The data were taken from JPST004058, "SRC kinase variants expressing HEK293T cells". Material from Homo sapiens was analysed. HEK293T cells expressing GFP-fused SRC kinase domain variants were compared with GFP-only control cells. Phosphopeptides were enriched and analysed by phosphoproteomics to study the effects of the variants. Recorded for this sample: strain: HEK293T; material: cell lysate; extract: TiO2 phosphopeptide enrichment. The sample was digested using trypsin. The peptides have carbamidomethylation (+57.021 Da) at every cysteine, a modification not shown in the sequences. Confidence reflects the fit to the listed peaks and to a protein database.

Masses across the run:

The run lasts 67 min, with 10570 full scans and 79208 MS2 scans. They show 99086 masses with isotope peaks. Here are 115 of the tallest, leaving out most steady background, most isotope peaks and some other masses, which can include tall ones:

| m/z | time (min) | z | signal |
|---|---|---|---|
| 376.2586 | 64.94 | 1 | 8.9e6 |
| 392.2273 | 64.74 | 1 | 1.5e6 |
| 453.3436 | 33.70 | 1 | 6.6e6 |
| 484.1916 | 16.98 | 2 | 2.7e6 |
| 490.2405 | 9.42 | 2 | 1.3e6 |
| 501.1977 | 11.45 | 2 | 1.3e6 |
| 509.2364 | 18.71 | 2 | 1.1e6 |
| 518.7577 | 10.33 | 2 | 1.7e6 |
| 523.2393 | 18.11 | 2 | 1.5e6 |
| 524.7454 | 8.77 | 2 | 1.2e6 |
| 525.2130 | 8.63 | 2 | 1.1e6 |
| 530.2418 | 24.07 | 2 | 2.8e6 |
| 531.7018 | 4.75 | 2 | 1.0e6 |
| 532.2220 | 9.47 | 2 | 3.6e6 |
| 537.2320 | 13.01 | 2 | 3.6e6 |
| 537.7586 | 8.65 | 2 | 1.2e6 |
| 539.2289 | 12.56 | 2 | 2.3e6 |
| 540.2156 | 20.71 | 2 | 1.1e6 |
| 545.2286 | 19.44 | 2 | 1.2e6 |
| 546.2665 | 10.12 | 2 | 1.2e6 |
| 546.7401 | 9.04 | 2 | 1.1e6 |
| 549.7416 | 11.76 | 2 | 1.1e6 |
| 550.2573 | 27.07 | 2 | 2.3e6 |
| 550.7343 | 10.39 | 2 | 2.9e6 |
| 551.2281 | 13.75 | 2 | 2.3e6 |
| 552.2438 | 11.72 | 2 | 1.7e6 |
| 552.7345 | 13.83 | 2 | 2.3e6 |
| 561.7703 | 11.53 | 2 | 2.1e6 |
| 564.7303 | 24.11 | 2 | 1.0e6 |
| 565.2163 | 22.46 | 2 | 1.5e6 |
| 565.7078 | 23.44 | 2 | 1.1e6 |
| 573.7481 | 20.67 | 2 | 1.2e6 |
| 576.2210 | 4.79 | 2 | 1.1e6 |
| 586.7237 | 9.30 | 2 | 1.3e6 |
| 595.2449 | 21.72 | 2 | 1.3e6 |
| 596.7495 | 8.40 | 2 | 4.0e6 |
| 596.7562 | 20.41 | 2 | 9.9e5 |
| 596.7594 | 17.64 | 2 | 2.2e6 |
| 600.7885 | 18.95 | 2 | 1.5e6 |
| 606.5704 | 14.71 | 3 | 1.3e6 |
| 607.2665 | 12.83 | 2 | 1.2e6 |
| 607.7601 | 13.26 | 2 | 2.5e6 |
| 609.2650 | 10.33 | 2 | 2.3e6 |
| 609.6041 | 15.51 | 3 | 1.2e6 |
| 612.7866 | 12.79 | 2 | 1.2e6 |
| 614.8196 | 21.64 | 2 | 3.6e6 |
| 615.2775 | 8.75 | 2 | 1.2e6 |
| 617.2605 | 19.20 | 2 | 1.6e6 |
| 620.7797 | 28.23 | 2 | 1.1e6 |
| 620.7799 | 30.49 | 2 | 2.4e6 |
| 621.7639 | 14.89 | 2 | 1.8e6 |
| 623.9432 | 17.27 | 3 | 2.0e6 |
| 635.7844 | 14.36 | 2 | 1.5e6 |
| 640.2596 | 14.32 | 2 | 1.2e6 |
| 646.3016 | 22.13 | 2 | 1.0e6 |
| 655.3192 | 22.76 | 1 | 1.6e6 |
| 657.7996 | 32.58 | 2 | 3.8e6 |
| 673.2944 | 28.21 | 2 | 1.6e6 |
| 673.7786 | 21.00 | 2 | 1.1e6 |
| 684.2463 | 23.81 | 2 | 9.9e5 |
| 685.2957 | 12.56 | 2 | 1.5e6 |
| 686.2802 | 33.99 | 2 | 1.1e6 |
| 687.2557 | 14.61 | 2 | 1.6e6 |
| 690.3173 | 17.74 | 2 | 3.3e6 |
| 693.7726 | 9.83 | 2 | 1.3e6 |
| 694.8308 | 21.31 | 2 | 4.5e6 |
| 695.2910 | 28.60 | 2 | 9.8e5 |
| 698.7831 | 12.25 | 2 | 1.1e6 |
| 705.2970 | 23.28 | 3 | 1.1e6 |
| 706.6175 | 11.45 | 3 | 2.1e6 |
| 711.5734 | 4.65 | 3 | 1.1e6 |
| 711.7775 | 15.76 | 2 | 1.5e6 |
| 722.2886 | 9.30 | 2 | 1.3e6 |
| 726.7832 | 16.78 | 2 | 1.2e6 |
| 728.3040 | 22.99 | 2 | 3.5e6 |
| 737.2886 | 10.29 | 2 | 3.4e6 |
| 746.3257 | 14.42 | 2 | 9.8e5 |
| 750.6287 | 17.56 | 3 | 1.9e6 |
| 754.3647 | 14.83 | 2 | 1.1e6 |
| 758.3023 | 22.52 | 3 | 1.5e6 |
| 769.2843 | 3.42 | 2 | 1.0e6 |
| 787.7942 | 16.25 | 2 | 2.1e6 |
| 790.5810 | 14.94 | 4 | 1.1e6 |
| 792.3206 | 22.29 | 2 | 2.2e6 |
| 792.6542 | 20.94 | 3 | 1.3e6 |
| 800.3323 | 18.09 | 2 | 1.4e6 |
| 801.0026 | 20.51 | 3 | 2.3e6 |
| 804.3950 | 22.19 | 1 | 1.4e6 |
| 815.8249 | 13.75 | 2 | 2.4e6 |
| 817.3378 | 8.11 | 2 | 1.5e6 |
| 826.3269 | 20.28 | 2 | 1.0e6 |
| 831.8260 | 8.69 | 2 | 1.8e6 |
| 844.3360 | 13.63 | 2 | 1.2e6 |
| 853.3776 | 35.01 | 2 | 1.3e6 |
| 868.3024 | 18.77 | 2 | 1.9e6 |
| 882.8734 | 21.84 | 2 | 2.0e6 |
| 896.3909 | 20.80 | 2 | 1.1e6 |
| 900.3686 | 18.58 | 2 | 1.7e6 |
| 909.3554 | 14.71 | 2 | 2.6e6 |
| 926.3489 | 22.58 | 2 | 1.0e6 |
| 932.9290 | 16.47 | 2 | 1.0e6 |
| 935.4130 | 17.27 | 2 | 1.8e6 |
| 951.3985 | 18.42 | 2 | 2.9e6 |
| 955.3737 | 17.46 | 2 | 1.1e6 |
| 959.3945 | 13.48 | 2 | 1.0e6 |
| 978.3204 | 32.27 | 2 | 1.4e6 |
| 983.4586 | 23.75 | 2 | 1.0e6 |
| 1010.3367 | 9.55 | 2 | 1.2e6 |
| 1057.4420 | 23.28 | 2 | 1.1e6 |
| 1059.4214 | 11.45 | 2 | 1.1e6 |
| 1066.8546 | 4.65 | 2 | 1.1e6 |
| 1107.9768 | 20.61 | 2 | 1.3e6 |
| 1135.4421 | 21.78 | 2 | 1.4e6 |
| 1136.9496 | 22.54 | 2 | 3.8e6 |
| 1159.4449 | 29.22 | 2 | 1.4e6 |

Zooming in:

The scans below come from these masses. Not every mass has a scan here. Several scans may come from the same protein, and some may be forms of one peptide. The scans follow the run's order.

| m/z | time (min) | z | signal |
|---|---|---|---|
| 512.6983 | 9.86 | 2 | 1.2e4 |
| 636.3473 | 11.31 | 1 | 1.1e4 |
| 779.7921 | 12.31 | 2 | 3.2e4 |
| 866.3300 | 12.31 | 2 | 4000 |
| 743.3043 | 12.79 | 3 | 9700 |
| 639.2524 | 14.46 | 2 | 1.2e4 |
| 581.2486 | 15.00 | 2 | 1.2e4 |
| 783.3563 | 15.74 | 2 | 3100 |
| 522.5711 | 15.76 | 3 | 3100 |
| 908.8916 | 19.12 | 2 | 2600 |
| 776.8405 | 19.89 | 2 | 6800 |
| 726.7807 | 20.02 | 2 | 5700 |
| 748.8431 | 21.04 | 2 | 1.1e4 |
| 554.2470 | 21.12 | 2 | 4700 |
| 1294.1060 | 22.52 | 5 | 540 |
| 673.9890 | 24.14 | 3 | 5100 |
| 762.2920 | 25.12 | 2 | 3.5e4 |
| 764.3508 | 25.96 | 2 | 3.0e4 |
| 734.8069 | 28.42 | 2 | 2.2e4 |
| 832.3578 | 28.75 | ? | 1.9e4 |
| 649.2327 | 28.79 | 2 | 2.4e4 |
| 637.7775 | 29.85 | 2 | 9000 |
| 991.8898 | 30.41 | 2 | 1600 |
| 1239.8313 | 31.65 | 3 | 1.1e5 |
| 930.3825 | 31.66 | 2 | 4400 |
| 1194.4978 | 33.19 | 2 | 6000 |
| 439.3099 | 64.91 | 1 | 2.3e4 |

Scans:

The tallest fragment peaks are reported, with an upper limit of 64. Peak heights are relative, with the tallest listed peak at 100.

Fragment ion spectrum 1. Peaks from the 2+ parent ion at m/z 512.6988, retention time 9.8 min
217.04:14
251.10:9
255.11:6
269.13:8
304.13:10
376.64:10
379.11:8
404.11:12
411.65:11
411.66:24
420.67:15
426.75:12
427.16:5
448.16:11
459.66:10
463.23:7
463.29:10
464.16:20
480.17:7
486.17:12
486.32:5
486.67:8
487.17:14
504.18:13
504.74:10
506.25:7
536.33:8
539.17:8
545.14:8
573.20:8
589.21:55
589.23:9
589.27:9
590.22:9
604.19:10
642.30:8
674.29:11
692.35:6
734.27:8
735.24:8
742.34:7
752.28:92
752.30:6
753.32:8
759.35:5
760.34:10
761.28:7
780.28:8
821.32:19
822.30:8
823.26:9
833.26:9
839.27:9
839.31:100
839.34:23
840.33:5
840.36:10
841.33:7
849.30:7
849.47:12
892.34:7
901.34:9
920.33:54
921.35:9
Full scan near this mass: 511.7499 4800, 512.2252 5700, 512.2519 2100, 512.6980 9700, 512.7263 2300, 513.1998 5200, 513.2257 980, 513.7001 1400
Peptide call: NASYY(ph)GNR (prob. 0.90)
Protein: DnaJ homolog subfamily C member 7 (DNAJC7, Q99615)
Ion assignments: b3-H2O at 255.11, y5++ at 376.64, y6-NH3++ at 411.65, prec-NH3++ at 504.18, y4 at 589.21, y5-NH3 at 735.24, y5 at 752.28, b7-NH3 at 833.26, y6 at 839.31, y7-H2O at 892.34

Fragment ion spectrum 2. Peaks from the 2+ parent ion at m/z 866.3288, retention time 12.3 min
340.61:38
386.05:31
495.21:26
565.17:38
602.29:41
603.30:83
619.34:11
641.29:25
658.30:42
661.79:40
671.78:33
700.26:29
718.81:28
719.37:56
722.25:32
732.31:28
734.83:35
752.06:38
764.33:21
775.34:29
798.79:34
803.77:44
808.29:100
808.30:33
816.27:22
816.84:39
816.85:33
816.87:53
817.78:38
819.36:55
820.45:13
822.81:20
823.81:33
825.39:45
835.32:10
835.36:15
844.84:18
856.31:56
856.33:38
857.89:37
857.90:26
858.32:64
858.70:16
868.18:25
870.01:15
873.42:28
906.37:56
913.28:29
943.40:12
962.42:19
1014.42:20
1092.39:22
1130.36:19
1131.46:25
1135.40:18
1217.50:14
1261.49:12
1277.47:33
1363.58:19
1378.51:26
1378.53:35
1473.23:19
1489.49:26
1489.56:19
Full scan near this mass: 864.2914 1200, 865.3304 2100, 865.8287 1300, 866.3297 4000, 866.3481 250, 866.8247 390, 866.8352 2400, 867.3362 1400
Peptide call: SHETGQY(ph)SCPTCPK (prob. 0.90)
Protein: Zinc finger protein 646 (ZNF646, O15015)
Ion assignments: y5 at 602.29, y13++ at 822.81, y8 at 1092.39, b9 at 1130.36, y10 at 1277.47, y11 at 1378.51, y12-H2O at 1489.56

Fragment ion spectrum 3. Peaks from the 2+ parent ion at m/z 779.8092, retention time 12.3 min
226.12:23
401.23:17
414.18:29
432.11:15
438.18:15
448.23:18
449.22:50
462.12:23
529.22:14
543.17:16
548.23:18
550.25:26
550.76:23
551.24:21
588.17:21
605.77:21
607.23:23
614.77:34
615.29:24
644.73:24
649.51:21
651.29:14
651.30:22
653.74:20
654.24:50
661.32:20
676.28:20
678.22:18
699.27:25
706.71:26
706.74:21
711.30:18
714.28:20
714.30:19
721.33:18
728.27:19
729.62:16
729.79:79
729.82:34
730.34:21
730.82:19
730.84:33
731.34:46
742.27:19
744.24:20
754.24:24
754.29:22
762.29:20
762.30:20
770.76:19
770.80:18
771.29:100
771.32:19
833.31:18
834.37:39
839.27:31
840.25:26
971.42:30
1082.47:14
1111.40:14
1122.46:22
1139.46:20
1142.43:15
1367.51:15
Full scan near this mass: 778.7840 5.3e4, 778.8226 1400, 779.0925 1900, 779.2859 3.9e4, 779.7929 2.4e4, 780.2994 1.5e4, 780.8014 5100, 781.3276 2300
Peptide call: S(ph)YEQHNGVDGNMK (prob. 0.85) / SY(ph)EQHNGVDGNMK (prob. 0.10)
Same sequence; the site is what is uncertain.
Protein: Metastasis-associated protein MTA1 (MTA1, Q13330)
Ion assignments (best match): a3 at 432.11, y4 at 449.22, y10++ at 550.25, b4 at 588.17, y11-H2O++ at 605.77, y11++ at 614.77, b12++ at 706.74, prec-H3PO4++ at 730.82, prec-H2O++ at 770.80, prec-NH3++ at 771.29, y8 at 834.37, b6 at 839.27, y9 at 971.42, y10-NH3 at 1082.47

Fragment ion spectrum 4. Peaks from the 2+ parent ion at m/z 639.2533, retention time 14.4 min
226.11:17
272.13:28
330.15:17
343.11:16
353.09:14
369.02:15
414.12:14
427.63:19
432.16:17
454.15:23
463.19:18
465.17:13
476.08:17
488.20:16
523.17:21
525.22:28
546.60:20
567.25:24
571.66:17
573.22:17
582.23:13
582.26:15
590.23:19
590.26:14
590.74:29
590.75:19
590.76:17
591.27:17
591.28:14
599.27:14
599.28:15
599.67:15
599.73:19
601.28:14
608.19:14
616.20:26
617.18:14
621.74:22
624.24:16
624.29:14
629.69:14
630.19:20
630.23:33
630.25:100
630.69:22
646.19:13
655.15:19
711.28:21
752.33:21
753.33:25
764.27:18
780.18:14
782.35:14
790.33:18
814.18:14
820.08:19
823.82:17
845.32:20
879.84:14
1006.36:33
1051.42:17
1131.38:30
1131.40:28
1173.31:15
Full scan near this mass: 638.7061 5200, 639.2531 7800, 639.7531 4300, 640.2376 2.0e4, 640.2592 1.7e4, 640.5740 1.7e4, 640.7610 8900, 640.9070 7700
Peptide call: no confident match

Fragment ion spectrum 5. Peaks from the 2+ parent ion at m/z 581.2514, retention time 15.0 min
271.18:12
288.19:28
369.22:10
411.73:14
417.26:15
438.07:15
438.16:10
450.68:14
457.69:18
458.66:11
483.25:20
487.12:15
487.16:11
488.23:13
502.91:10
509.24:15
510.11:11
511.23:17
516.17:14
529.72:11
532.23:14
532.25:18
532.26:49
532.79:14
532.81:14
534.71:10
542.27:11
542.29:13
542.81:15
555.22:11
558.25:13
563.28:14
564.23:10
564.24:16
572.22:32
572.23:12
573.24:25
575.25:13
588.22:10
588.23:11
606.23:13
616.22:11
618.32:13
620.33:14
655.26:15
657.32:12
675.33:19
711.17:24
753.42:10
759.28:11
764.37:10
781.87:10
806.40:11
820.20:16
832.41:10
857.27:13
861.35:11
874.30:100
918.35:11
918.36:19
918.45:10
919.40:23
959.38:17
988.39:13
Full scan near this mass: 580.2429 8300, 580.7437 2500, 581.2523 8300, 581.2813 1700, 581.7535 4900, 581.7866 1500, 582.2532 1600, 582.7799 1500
Peptide call: SRY(ph)EEELR (prob. 0.95)
Protein: Nuclear receptor corepressor 1 (NCOR1, O75376)
Ion assignments: y2-NH3 at 271.18, y6-H2O++ at 450.68, b3 at 487.16, prec-H3PO4++ at 532.26, prec-H2O++ at 572.23, a4 at 588.22, b4 at 616.22, y5-H2O at 657.32, y5 at 675.33, b6-NH3 at 857.27, b6 at 874.30, y6 at 918.36

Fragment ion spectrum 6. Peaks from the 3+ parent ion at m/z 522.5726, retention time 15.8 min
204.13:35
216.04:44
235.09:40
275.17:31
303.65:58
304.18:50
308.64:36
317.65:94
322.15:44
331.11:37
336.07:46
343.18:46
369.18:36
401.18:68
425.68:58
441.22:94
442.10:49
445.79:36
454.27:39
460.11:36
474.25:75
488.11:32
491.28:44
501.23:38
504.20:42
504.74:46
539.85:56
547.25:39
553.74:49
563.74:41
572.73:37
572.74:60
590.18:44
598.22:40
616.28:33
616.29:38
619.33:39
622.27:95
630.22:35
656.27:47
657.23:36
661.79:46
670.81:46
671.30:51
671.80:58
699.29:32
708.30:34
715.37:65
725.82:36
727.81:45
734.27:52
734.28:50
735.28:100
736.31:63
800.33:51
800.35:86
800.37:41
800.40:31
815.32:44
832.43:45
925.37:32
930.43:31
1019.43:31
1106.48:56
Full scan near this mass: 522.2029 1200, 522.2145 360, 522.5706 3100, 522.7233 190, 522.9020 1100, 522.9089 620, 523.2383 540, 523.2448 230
Peptide call: PQPHSSVVY(ph)SEAGK (prob. 0.95)
Protein: Nuclear receptor corepressor 1 (NCOR1, O75376)
Ion assignments: y3 at 275.17, b6-H2O++ at 308.64, b6++ at 317.65, int PHS at 322.15, int Y(ph)SE-H2O at 442.10, int Y(ph)SE at 460.11, b5 at 547.25, y10++ at 553.74, b10-H2O++ at 572.74, b6-H2O at 616.28, y11++ at 622.27, y12-H2O++ at 661.79, y12++ at 670.81, b7-H2O at 715.37, y13-H2O++ at 725.82, y6 at 734.28, y7-H2O at 815.32, b8 at 832.43, y9 at 1019.43, y10 at 1106.48

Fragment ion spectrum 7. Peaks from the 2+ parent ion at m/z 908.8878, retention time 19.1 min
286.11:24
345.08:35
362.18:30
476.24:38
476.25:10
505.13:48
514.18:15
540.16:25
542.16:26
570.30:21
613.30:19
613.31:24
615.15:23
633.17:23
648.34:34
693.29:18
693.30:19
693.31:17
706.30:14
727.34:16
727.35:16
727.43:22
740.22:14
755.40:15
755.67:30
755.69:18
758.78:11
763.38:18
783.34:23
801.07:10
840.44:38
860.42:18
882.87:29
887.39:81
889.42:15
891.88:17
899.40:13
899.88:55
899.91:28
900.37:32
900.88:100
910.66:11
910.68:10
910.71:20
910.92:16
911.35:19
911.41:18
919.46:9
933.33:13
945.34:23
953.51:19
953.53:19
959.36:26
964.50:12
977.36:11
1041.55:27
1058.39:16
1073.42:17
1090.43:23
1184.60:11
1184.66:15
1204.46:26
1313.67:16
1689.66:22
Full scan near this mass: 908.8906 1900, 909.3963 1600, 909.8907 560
Peptide call: TY(ph)CQSGSLLNHNTNK (prob. 0.85) / T(ph)YCQSGSLLNHNTNK (prob. 0.10)
Same sequence; the site is what is uncertain.
Protein: Zinc finger protein 646 (ZNF646, O15015)
Ion assignments (best match): b2 at 345.08, y4 at 476.25, y5 at 613.31, b4 at 633.17, y6 at 727.35, y7 at 840.44, prec-H2O++ at 899.88, prec-NH3++ at 900.37, y8 at 953.51, b8 at 977.36, b9-NH3 at 1073.42, b9 at 1090.43, y11 at 1184.60, b10 at 1204.46

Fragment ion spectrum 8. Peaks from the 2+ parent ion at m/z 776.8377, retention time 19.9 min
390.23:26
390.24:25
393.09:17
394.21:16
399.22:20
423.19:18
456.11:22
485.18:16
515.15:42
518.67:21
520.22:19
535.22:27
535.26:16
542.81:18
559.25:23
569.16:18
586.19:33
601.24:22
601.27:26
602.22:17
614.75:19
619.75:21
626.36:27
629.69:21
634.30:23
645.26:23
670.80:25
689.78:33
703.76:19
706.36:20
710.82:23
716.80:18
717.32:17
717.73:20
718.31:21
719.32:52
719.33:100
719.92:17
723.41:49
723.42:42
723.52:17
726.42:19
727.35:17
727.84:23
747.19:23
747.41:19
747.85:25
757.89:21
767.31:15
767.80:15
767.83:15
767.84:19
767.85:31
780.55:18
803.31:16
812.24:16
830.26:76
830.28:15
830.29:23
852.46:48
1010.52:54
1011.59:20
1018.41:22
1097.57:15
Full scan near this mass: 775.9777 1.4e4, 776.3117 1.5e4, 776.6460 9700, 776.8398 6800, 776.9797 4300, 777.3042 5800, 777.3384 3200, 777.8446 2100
Peptide call: DPY(ph)SSAEPHVSGVK (prob. 0.95)
Protein: Transcription intermediary factor 1-beta (TRIM28, Q13263)
Ion assignments: y4 at 390.23, b3 at 456.11, int PY(ph)SS at 515.15, int PY(ph)SSA at 586.19, y6 at 626.36, y12++ at 670.80, y13-NH3++ at 710.82, y13++ at 719.33, y7 at 723.42, prec-H3PO4++ at 727.84, prec-H2O++ at 767.83, b7-H2O at 812.24, b7 at 830.26, y8 at 852.46, y10 at 1010.52, y11 at 1097.57

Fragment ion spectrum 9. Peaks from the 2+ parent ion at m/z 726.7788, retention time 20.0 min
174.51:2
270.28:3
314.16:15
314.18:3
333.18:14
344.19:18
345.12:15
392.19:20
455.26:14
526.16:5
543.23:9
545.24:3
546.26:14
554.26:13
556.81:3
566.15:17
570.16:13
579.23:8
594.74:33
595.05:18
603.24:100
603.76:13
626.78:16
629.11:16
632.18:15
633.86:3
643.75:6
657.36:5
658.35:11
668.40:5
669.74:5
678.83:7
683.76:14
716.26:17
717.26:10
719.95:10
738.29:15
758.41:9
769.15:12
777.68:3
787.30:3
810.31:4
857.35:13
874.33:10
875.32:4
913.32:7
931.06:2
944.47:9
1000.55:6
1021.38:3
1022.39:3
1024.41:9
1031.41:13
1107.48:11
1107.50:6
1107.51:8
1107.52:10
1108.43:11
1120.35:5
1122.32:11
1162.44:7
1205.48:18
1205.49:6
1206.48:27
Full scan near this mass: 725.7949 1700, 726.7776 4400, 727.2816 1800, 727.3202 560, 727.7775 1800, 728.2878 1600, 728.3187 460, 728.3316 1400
Peptide call: SCPSFSAS(ph)SEGTR (prob. 0.55) / SCPSFSASS(ph)EGTR (prob. 0.40)
Same sequence; the site is what is uncertain.
Protein: Deoxycytidine kinase (DCK, P27707)
Ion assignments (best match): y3 at 333.18, b3 at 345.12, y11-H3PO4++ at 554.26, b5 at 579.23, y11-NH3++ at 594.74, y11++ at 603.24, y6 at 716.26, y7 at 787.30, y8 at 874.33, y9 at 1021.38, b10-H3PO4 at 1022.39, y11-H3PO4 at 1107.51, y10 at 1108.43, b10 at 1120.35, y11 at 1205.48

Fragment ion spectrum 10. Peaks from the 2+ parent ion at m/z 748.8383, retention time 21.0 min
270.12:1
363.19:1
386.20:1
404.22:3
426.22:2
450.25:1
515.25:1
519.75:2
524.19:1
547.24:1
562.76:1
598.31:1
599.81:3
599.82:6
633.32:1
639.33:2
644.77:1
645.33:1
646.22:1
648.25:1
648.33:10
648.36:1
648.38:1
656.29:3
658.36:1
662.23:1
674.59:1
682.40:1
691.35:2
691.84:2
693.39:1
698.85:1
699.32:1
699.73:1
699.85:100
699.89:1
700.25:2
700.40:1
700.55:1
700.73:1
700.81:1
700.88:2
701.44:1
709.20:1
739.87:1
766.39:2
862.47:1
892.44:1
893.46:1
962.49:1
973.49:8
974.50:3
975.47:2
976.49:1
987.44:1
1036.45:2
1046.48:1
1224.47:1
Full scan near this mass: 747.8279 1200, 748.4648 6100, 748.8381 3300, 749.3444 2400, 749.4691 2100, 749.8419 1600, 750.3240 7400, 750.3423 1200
Peptide call: MS(ph)PKPELTEEQK (prob. 0.90)
Protein: Centrin-2 (CETN2, P41208)
Ion assignments: y3-H2O at 386.20, y3 at 404.22, b4-H3PO4 at 426.22, y4-H2O at 515.25, b4 at 524.19, b9++ at 547.24, b10-H3PO4++ at 562.76, y10++ at 599.82, prec-H3PO4++ at 699.85, y8 at 973.49

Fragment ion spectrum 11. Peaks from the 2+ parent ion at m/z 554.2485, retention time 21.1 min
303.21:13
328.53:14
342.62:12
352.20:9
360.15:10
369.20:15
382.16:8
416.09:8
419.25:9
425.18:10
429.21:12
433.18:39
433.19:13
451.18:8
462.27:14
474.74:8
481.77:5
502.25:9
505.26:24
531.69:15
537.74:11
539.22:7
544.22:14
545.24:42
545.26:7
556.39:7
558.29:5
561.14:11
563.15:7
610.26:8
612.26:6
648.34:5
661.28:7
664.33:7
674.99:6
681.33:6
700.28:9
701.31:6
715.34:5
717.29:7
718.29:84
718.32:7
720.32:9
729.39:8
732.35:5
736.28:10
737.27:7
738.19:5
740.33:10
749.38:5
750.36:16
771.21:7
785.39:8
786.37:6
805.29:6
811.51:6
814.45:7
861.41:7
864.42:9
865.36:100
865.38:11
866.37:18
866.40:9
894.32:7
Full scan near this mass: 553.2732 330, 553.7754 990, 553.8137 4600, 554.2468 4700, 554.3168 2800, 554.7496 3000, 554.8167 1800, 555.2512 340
Peptide call: EIFGY(ph)DRK (prob. 0.95)
Protein: Protein SPT2 homolog (SPTY2D1, Q68D10)
Ion assignments: y2 at 303.21, int GY(ph)D at 416.09, b4-H2O at 429.21, y6++ at 433.18, prec-H3PO4++ at 505.26, prec-H2O++ at 545.24, int FGY(ph)D at 563.15, y4 at 661.28, y5-H2O at 700.28, y5 at 718.29, b6 at 805.29, y6 at 865.36

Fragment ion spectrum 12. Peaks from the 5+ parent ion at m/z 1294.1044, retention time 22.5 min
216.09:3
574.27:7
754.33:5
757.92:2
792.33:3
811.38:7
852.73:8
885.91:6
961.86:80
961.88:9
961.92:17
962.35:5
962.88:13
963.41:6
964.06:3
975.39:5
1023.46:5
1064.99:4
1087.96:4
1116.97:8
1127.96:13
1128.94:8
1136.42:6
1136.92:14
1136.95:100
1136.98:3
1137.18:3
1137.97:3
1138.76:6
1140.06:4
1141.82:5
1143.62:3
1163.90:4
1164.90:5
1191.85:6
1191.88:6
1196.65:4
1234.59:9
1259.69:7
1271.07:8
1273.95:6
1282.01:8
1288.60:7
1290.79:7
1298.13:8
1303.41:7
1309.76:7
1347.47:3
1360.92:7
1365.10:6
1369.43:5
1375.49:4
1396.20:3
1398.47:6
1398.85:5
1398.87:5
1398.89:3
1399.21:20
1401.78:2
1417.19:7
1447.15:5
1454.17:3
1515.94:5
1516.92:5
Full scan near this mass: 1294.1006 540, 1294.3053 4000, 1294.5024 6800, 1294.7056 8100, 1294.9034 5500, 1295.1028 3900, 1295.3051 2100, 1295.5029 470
Peptide call: no reliable match

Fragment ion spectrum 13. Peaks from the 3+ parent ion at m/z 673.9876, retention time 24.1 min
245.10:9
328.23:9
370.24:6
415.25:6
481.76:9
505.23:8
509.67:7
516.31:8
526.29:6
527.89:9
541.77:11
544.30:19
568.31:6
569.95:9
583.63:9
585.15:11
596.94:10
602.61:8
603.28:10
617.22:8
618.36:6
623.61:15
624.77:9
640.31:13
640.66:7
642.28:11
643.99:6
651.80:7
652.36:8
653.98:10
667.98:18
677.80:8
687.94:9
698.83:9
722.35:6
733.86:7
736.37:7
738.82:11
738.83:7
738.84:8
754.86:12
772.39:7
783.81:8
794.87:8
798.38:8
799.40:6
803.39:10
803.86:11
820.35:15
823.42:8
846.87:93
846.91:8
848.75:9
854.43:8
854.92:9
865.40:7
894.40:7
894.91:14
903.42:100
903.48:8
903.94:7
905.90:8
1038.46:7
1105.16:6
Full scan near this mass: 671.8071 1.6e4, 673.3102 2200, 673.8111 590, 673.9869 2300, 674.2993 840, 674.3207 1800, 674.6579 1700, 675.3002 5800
Peptide call: TLLSESSSQSSKS(ph)PSLSSK (prob. 0.45) / TLLSESSSQSSKSPS(ph)LSSK (prob. 0.10) / TLLSESSSQSSKSPSLS(ph)SK (prob. 0.05) / TLLSESSSQSS(ph)KSPSLSSK (prob. 0.05)
Same sequence; the site is what is uncertain.
Protein: Ubiquitin carboxyl-terminal hydrolase 24 (USP24, Q9UPU5), if the peptide is right
Ion assignments (best match): b4 at 415.25, a5 at 516.31, b5-H2O at 526.29, b5 at 544.30, y17+++ at 602.61, y18+++ at 640.31, y12++ at 651.80, prec-H2O+++ at 667.98, y14++ at 738.83, y16++ at 846.87, y17-H3PO4++ at 854.43, y17-H2O++ at 894.40, y17-NH3++ at 894.91, y17++ at 903.42

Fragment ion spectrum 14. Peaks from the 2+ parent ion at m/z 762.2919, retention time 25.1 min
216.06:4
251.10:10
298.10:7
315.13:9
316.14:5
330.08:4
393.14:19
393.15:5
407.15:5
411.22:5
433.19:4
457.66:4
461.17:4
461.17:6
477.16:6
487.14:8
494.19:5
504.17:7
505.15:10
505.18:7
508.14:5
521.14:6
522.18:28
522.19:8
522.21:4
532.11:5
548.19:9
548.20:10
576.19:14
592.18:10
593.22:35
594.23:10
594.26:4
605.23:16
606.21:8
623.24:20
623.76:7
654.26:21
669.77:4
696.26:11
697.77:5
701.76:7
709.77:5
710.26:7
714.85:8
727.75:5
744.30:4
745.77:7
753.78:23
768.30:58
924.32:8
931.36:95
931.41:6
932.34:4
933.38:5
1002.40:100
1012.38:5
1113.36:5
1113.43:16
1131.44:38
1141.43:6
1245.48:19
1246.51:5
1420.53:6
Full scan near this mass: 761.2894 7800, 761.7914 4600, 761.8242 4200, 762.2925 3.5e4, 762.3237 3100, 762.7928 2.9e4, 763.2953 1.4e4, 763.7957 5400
Peptide call: DYNEAYNY(ph)YTK (prob. 0.90) / DYNEAYNYY(ph)TK (prob. 0.05)
Same sequence; the site is what is uncertain.
Protein: DnaJ homolog subfamily C member 7 (DNAJC7, Q99615)
Ion assignments (best match): a2 at 251.10, b3 at 393.14, y3 at 411.22, y6-NH3++ at 457.66, a4 at 494.19, b4-H2O at 504.17, b4-NH3 at 505.15, b4 at 522.18, b5-NH3 at 576.19, int AYNY(ph) at 592.18, b5 at 593.22, y9++ at 623.24, y4 at 654.26, y10-NH3++ at 696.26, prec-NH3++ at 753.78, y5 at 768.30, y6 at 931.36, y7 at 1002.40, b8 at 1113.36, y8-H2O at 1113.43, y8 at 1131.44, y9 at 1245.48

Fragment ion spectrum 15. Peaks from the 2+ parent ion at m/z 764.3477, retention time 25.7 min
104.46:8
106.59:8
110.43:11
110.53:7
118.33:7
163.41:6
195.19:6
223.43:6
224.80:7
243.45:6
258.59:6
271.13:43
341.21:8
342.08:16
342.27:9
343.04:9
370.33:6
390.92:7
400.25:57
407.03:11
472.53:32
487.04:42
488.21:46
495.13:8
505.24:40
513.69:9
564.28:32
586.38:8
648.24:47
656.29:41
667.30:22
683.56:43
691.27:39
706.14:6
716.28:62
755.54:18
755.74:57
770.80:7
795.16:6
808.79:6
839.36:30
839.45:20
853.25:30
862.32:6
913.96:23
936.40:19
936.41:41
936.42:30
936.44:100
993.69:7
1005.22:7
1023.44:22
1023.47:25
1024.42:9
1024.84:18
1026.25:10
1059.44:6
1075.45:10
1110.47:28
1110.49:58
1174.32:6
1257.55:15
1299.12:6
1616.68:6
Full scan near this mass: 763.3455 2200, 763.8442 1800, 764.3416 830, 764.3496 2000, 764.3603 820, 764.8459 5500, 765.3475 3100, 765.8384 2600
Peptide call: GNVFSSPTAAGT(ph)PNK (prob. 0.85)
Protein: Isoform 3 of Caldesmon (CALD1, Q05682-3) (or a close relative)
Ion assignments: b5-NH3 at 488.21, b5 at 505.24, y8 at 839.36, y9 at 936.42, y10 at 1023.44, y11 at 1110.49, y12 at 1257.55

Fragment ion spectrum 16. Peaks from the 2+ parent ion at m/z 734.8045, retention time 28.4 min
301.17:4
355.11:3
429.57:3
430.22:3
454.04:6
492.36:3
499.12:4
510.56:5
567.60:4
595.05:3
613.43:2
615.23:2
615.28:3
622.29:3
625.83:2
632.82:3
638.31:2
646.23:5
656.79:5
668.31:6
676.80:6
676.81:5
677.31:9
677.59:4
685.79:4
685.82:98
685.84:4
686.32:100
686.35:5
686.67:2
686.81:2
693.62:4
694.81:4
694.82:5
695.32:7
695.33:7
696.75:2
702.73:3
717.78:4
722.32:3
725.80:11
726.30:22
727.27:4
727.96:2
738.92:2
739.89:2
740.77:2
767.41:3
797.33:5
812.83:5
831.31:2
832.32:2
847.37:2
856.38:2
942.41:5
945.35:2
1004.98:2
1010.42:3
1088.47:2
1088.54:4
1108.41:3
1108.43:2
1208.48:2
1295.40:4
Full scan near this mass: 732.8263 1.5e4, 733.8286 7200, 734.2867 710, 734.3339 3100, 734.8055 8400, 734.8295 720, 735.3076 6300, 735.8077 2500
Peptide call: RGS(ph)FSSENYWR (prob. 0.80) / RGSFS(ph)SENYWR (prob. 0.20)
Same sequence; the site is what is uncertain.
Protein: RNA demethylase ALKBH5 (ALKBH5, Q6P6C2)
Ion assignments (best match): b4-H3PO4 at 430.22, b5 at 615.23, y4 at 638.31, prec-H3PO4++ at 685.82, prec-H3PO4++ isotope at 686.32, prec-H2O++ at 725.80, prec-NH3++ at 726.30, b7 at 831.31, b8-H3PO4 at 847.37, b8 at 945.35, b9-H3PO4 at 1010.42, y8 at 1088.47, b9 at 1108.41

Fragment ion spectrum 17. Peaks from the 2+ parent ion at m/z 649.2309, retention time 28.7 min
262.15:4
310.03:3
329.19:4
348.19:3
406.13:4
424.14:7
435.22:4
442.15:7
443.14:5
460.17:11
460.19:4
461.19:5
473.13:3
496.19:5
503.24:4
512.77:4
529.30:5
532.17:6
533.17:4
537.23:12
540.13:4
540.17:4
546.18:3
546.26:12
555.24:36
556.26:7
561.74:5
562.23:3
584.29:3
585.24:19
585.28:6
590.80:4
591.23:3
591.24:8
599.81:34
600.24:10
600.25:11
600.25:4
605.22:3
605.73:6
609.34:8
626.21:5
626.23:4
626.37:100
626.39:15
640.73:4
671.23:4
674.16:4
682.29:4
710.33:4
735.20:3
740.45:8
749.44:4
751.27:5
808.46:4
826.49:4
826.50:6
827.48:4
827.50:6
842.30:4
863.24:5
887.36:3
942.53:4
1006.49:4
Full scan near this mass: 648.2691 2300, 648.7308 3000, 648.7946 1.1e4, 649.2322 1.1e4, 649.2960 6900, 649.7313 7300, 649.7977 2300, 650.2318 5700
Peptide call: S(ph)GEGEVS(ph)GLM(ox)R (prob. 0.90)
Protein: Transcription intermediary factor 1-beta (TRIM28, Q13263)
Ion assignments: b5-H3PO4 at 442.15, b5 at 540.13, prec-H3PO4++ at 600.24, b8 at 863.24, y7 at 887.36

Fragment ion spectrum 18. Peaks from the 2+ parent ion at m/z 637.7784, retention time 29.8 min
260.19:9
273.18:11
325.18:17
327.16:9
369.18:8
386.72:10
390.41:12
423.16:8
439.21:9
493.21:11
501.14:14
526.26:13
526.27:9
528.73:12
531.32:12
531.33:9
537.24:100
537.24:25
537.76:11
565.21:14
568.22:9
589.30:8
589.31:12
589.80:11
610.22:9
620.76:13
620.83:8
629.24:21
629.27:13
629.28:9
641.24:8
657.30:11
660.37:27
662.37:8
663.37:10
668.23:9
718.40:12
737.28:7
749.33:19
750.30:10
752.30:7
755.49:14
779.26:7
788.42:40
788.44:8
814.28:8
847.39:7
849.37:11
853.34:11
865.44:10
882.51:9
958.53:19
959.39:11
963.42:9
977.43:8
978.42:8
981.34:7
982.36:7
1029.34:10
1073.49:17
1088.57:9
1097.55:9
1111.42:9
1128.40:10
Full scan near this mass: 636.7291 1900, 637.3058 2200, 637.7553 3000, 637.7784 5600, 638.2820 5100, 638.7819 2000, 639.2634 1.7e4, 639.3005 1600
Peptide call: SNPQVY(ph)MDIK (prob. 0.90)
Protein: Peptidyl-prolyl cis-trans isomerase E (PPIE, Q9UNP9)
Ion assignments: y2 at 260.19, int PQV at 325.18, b5 at 526.27, y8-NH3++ at 528.73, y8++ at 537.24, int PQVY(ph) at 568.22, prec-NH3++ at 629.27, int PQVY(ph)MD at 814.28, y7-NH3 at 959.39, y8 at 1073.49, b9-NH3 at 1111.42

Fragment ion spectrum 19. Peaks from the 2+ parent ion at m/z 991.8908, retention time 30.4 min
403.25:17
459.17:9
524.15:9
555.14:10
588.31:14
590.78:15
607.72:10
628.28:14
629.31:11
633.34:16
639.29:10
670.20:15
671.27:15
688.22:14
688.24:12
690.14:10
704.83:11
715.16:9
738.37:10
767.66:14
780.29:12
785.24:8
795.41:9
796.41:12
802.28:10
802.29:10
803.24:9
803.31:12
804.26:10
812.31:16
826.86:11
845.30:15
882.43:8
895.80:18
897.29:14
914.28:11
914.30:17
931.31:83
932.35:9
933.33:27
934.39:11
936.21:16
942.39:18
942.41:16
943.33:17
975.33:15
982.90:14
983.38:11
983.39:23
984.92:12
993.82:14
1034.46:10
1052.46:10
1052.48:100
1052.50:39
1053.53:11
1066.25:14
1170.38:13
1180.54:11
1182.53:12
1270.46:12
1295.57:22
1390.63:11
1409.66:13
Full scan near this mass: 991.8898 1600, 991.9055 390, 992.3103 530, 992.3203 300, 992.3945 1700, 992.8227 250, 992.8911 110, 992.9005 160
Peptide call: TDDY(ph)LDQPCYETINR (prob. 0.90)
Protein: Rab GDP dissociation inhibitor beta (GDI2, P50395)
Ion assignments: y9++ at 590.78, b5 at 688.22, y11++ at 704.83, b6-H2O at 785.24, y6 at 795.41, b7-NH3 at 914.28, b7 at 931.31, prec-NH3++ at 983.38, y8 at 1052.48, b9-H2O at 1170.38, y9 at 1180.54, y10 at 1295.57

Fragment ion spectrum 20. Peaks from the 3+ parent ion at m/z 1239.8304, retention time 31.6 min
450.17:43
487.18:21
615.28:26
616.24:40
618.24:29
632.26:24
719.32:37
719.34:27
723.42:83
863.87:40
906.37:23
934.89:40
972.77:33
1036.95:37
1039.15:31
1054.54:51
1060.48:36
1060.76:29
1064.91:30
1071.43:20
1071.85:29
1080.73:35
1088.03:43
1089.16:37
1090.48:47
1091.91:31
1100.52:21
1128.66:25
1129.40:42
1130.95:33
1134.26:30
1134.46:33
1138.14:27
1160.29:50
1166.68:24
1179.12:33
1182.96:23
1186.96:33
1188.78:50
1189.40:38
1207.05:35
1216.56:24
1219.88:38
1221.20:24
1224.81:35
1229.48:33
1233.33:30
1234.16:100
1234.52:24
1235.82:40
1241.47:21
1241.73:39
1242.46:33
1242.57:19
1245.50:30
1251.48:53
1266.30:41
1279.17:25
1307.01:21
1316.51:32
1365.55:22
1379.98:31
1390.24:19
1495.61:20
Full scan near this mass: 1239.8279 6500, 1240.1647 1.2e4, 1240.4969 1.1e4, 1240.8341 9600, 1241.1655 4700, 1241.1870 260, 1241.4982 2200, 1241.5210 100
Peptide call: QGSGSSQPMEVQEGY(ph)GFGSGDDPY(ph)SSAEPHVSGVK (prob. 0.55)
Protein: Transcription intermediary factor 1-beta (TRIM28, Q13263), if the peptide is right
Ion assignments: b6-NH3 at 487.18, b7 at 632.26, y13++ at 719.32, y7 at 723.42, y17++ at 906.37, y18++ at 934.89, y20++ at 1036.95, b11-NH3 at 1071.43, y22++ at 1186.96, prec-NH3+++ at 1234.16, y23-H2O++ at 1242.46, y23++ at 1251.48, y24-NH3++ at 1307.01

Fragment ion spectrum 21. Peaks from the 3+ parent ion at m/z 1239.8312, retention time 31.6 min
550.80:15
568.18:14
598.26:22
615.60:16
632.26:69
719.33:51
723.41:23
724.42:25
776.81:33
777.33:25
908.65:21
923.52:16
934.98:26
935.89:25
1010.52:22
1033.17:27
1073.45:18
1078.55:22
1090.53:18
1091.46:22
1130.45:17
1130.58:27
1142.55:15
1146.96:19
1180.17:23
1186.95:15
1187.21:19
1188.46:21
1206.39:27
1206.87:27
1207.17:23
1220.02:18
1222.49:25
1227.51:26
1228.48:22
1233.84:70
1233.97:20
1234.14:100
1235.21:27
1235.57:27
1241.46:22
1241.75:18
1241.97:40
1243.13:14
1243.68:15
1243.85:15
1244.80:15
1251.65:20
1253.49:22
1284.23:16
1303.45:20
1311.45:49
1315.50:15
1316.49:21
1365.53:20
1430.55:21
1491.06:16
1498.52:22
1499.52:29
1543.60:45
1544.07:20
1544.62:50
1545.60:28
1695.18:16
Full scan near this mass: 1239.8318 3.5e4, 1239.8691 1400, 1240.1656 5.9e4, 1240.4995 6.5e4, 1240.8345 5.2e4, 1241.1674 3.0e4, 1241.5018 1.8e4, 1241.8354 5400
Peptide call: QGSGSSQPMEVQEGY(ph)GFGSGDDPY(ph)SSAEPHVSGVK (prob. 0.50) / QGSGSSQPMEVQEGY(ph)GFGSGDDPYS(ph)SAEPHVSGVK (prob. 0.05)
Same sequence; the site is what is uncertain.
Protein: Transcription intermediary factor 1-beta (TRIM28, Q13263), if the peptide is right
Ion assignments (best match): b7 at 632.26, y13++ at 719.33, y7 at 723.41, y10 at 1010.52, y22++ at 1186.95, prec-H3PO4+++ at 1207.17, prec-H2O+++ at 1233.84, prec-NH3+++ at 1234.14, y24++ at 1315.50, y28++ at 1543.60

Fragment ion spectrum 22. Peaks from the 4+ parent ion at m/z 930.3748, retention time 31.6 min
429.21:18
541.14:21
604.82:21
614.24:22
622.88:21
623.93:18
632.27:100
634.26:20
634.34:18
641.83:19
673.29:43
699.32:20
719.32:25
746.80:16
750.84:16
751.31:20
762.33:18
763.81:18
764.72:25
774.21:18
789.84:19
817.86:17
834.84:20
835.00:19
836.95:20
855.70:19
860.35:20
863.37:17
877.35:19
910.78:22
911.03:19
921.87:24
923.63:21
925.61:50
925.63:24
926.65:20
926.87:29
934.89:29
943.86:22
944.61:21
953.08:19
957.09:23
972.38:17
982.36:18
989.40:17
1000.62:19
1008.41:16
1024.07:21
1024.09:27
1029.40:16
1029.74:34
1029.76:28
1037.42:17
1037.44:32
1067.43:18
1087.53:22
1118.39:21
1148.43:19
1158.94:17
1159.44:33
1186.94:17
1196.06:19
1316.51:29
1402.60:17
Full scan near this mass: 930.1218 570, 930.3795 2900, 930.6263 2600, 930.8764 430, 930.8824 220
Peptide call: no peptide assigned

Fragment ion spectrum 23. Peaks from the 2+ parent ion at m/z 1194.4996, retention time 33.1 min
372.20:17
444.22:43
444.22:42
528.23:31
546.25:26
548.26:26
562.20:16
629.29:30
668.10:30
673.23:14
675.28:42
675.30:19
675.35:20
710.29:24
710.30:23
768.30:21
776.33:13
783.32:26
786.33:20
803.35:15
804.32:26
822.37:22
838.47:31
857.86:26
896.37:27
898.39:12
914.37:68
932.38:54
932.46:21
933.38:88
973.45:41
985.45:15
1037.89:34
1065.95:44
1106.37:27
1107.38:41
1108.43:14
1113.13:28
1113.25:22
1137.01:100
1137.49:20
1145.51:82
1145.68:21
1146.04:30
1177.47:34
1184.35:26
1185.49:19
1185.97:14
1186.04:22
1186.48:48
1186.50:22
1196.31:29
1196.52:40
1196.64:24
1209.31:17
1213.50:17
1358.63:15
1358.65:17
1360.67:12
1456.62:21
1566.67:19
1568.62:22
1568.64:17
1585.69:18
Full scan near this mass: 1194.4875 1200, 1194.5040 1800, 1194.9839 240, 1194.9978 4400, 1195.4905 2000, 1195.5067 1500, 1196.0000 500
Peptide call: EESSELEQPFAQDTSS(ph)VGPDR (prob. 0.40) / EESSELEQPFAQDTS(ph)SVGPDR (prob. 0.35) / EESSELEQPFAQDT(ph)SSVGPDR (prob. 0.15)
Same sequence; the site is what is uncertain.
Protein: Scaffold attachment factor B1 (SAFB, Q15424) (or a close relative)
Ion assignments (best match): y4 at 444.22, b5 at 562.20, b6 at 675.28, y6 at 710.29, a7 at 776.33, b7-H2O at 786.33, b7 at 804.32, b8-H2O at 914.37, b8 at 932.38, prec-H3PO4++ at 1145.51, prec-H2O++ at 1185.49, prec-NH3++ at 1185.97, y13-H3PO4 at 1358.63, y13 at 1456.62, y14-H2O at 1566.67

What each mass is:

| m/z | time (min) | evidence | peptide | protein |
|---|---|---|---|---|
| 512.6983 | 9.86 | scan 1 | NASYY(ph)GNR | DNAJC7 |
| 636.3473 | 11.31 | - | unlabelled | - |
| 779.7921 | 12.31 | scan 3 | S(ph)YEQHNGVDGNMK (site uncertain) | MTA1 |
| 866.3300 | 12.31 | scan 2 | SHETGQY(ph)SCPTCPK | ZNF646 |
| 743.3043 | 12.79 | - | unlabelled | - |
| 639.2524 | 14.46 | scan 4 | unlabelled | - |
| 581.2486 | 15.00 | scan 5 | SRY(ph)EEELR | NCOR1 |
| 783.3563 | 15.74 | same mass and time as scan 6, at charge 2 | PQPHSSVVY(ph)SEAGK | NCOR1 |
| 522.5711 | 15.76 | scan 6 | PQPHSSVVY(ph)SEAGK | NCOR1 |
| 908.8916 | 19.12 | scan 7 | TY(ph)CQSGSLLNHNTNK (site uncertain) | ZNF646 |
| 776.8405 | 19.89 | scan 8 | DPY(ph)SSAEPHVSGVK | TRIM28 |
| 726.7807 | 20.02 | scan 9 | SCPSFSAS(ph)SEGTR (site uncertain) | DCK |
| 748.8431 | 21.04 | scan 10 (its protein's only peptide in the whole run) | MS(ph)PKPELTEEQK | CETN2 (rests on one peptide) |
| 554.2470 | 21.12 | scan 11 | EIFGY(ph)DRK | SPTY2D1 |
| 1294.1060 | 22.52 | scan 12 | unlabelled | - |
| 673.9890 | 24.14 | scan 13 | TLLSESSSQSSKS(ph)PSLSSK (only a guess) | USP24, if the peptide is right |
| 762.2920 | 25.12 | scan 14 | DYNEAYNY(ph)YTK (site uncertain) | DNAJC7 |
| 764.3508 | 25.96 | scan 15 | GNVFSSPTAAGT(ph)PNK | CALD1 (or a close relative) |
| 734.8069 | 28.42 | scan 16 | RGS(ph)FSSENYWR (site uncertain) | ALKBH5 |
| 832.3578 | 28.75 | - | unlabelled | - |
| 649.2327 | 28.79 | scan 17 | S(ph)GEGEVS(ph)GLM(ox)R | TRIM28 |
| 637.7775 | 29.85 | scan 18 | SNPQVY(ph)MDIK | PPIE |
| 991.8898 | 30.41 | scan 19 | TDDY(ph)LDQPCYETINR | GDI2 |
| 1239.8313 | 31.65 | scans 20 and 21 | QGSGSSQPMEVQEGY(ph)GFGSGDDPY(ph)SSAEPHVSGVK (uncertain) | TRIM28, if the peptide is right |
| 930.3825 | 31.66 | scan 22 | unlabelled | - |
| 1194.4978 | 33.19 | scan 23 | EESSELEQPFAQDTSS(ph)VGPDR (site uncertain) | SAFB (or a close relative) |
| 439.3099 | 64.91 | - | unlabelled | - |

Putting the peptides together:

- Scans 1 and 14: 2 peptides of DnaJ homolog subfamily C member 7 (DNAJC7, Q99615). These scans cover residues 43-53 and 61-68 of its 494 residues.
- Scans 2 and 7: 2 peptides of Zinc finger protein 646 (ZNF646, O15015). These scans cover residues 1320-1333 and 1539-1553 of its 1832 residues.
- Scans 5 and 6: 2 peptides of Nuclear receptor corepressor 1 (NCOR1, O75376). These scans cover residues 1892-1905 and 1913-1920 of its 2440 residues.
- Scans 8 and 17: 2 peptides of Transcription intermediary factor 1-beta (TRIM28, Q13263). These scans cover residues 456-469 and 473-483 of its 835 residues. Scans 20 and 21 may belong here too.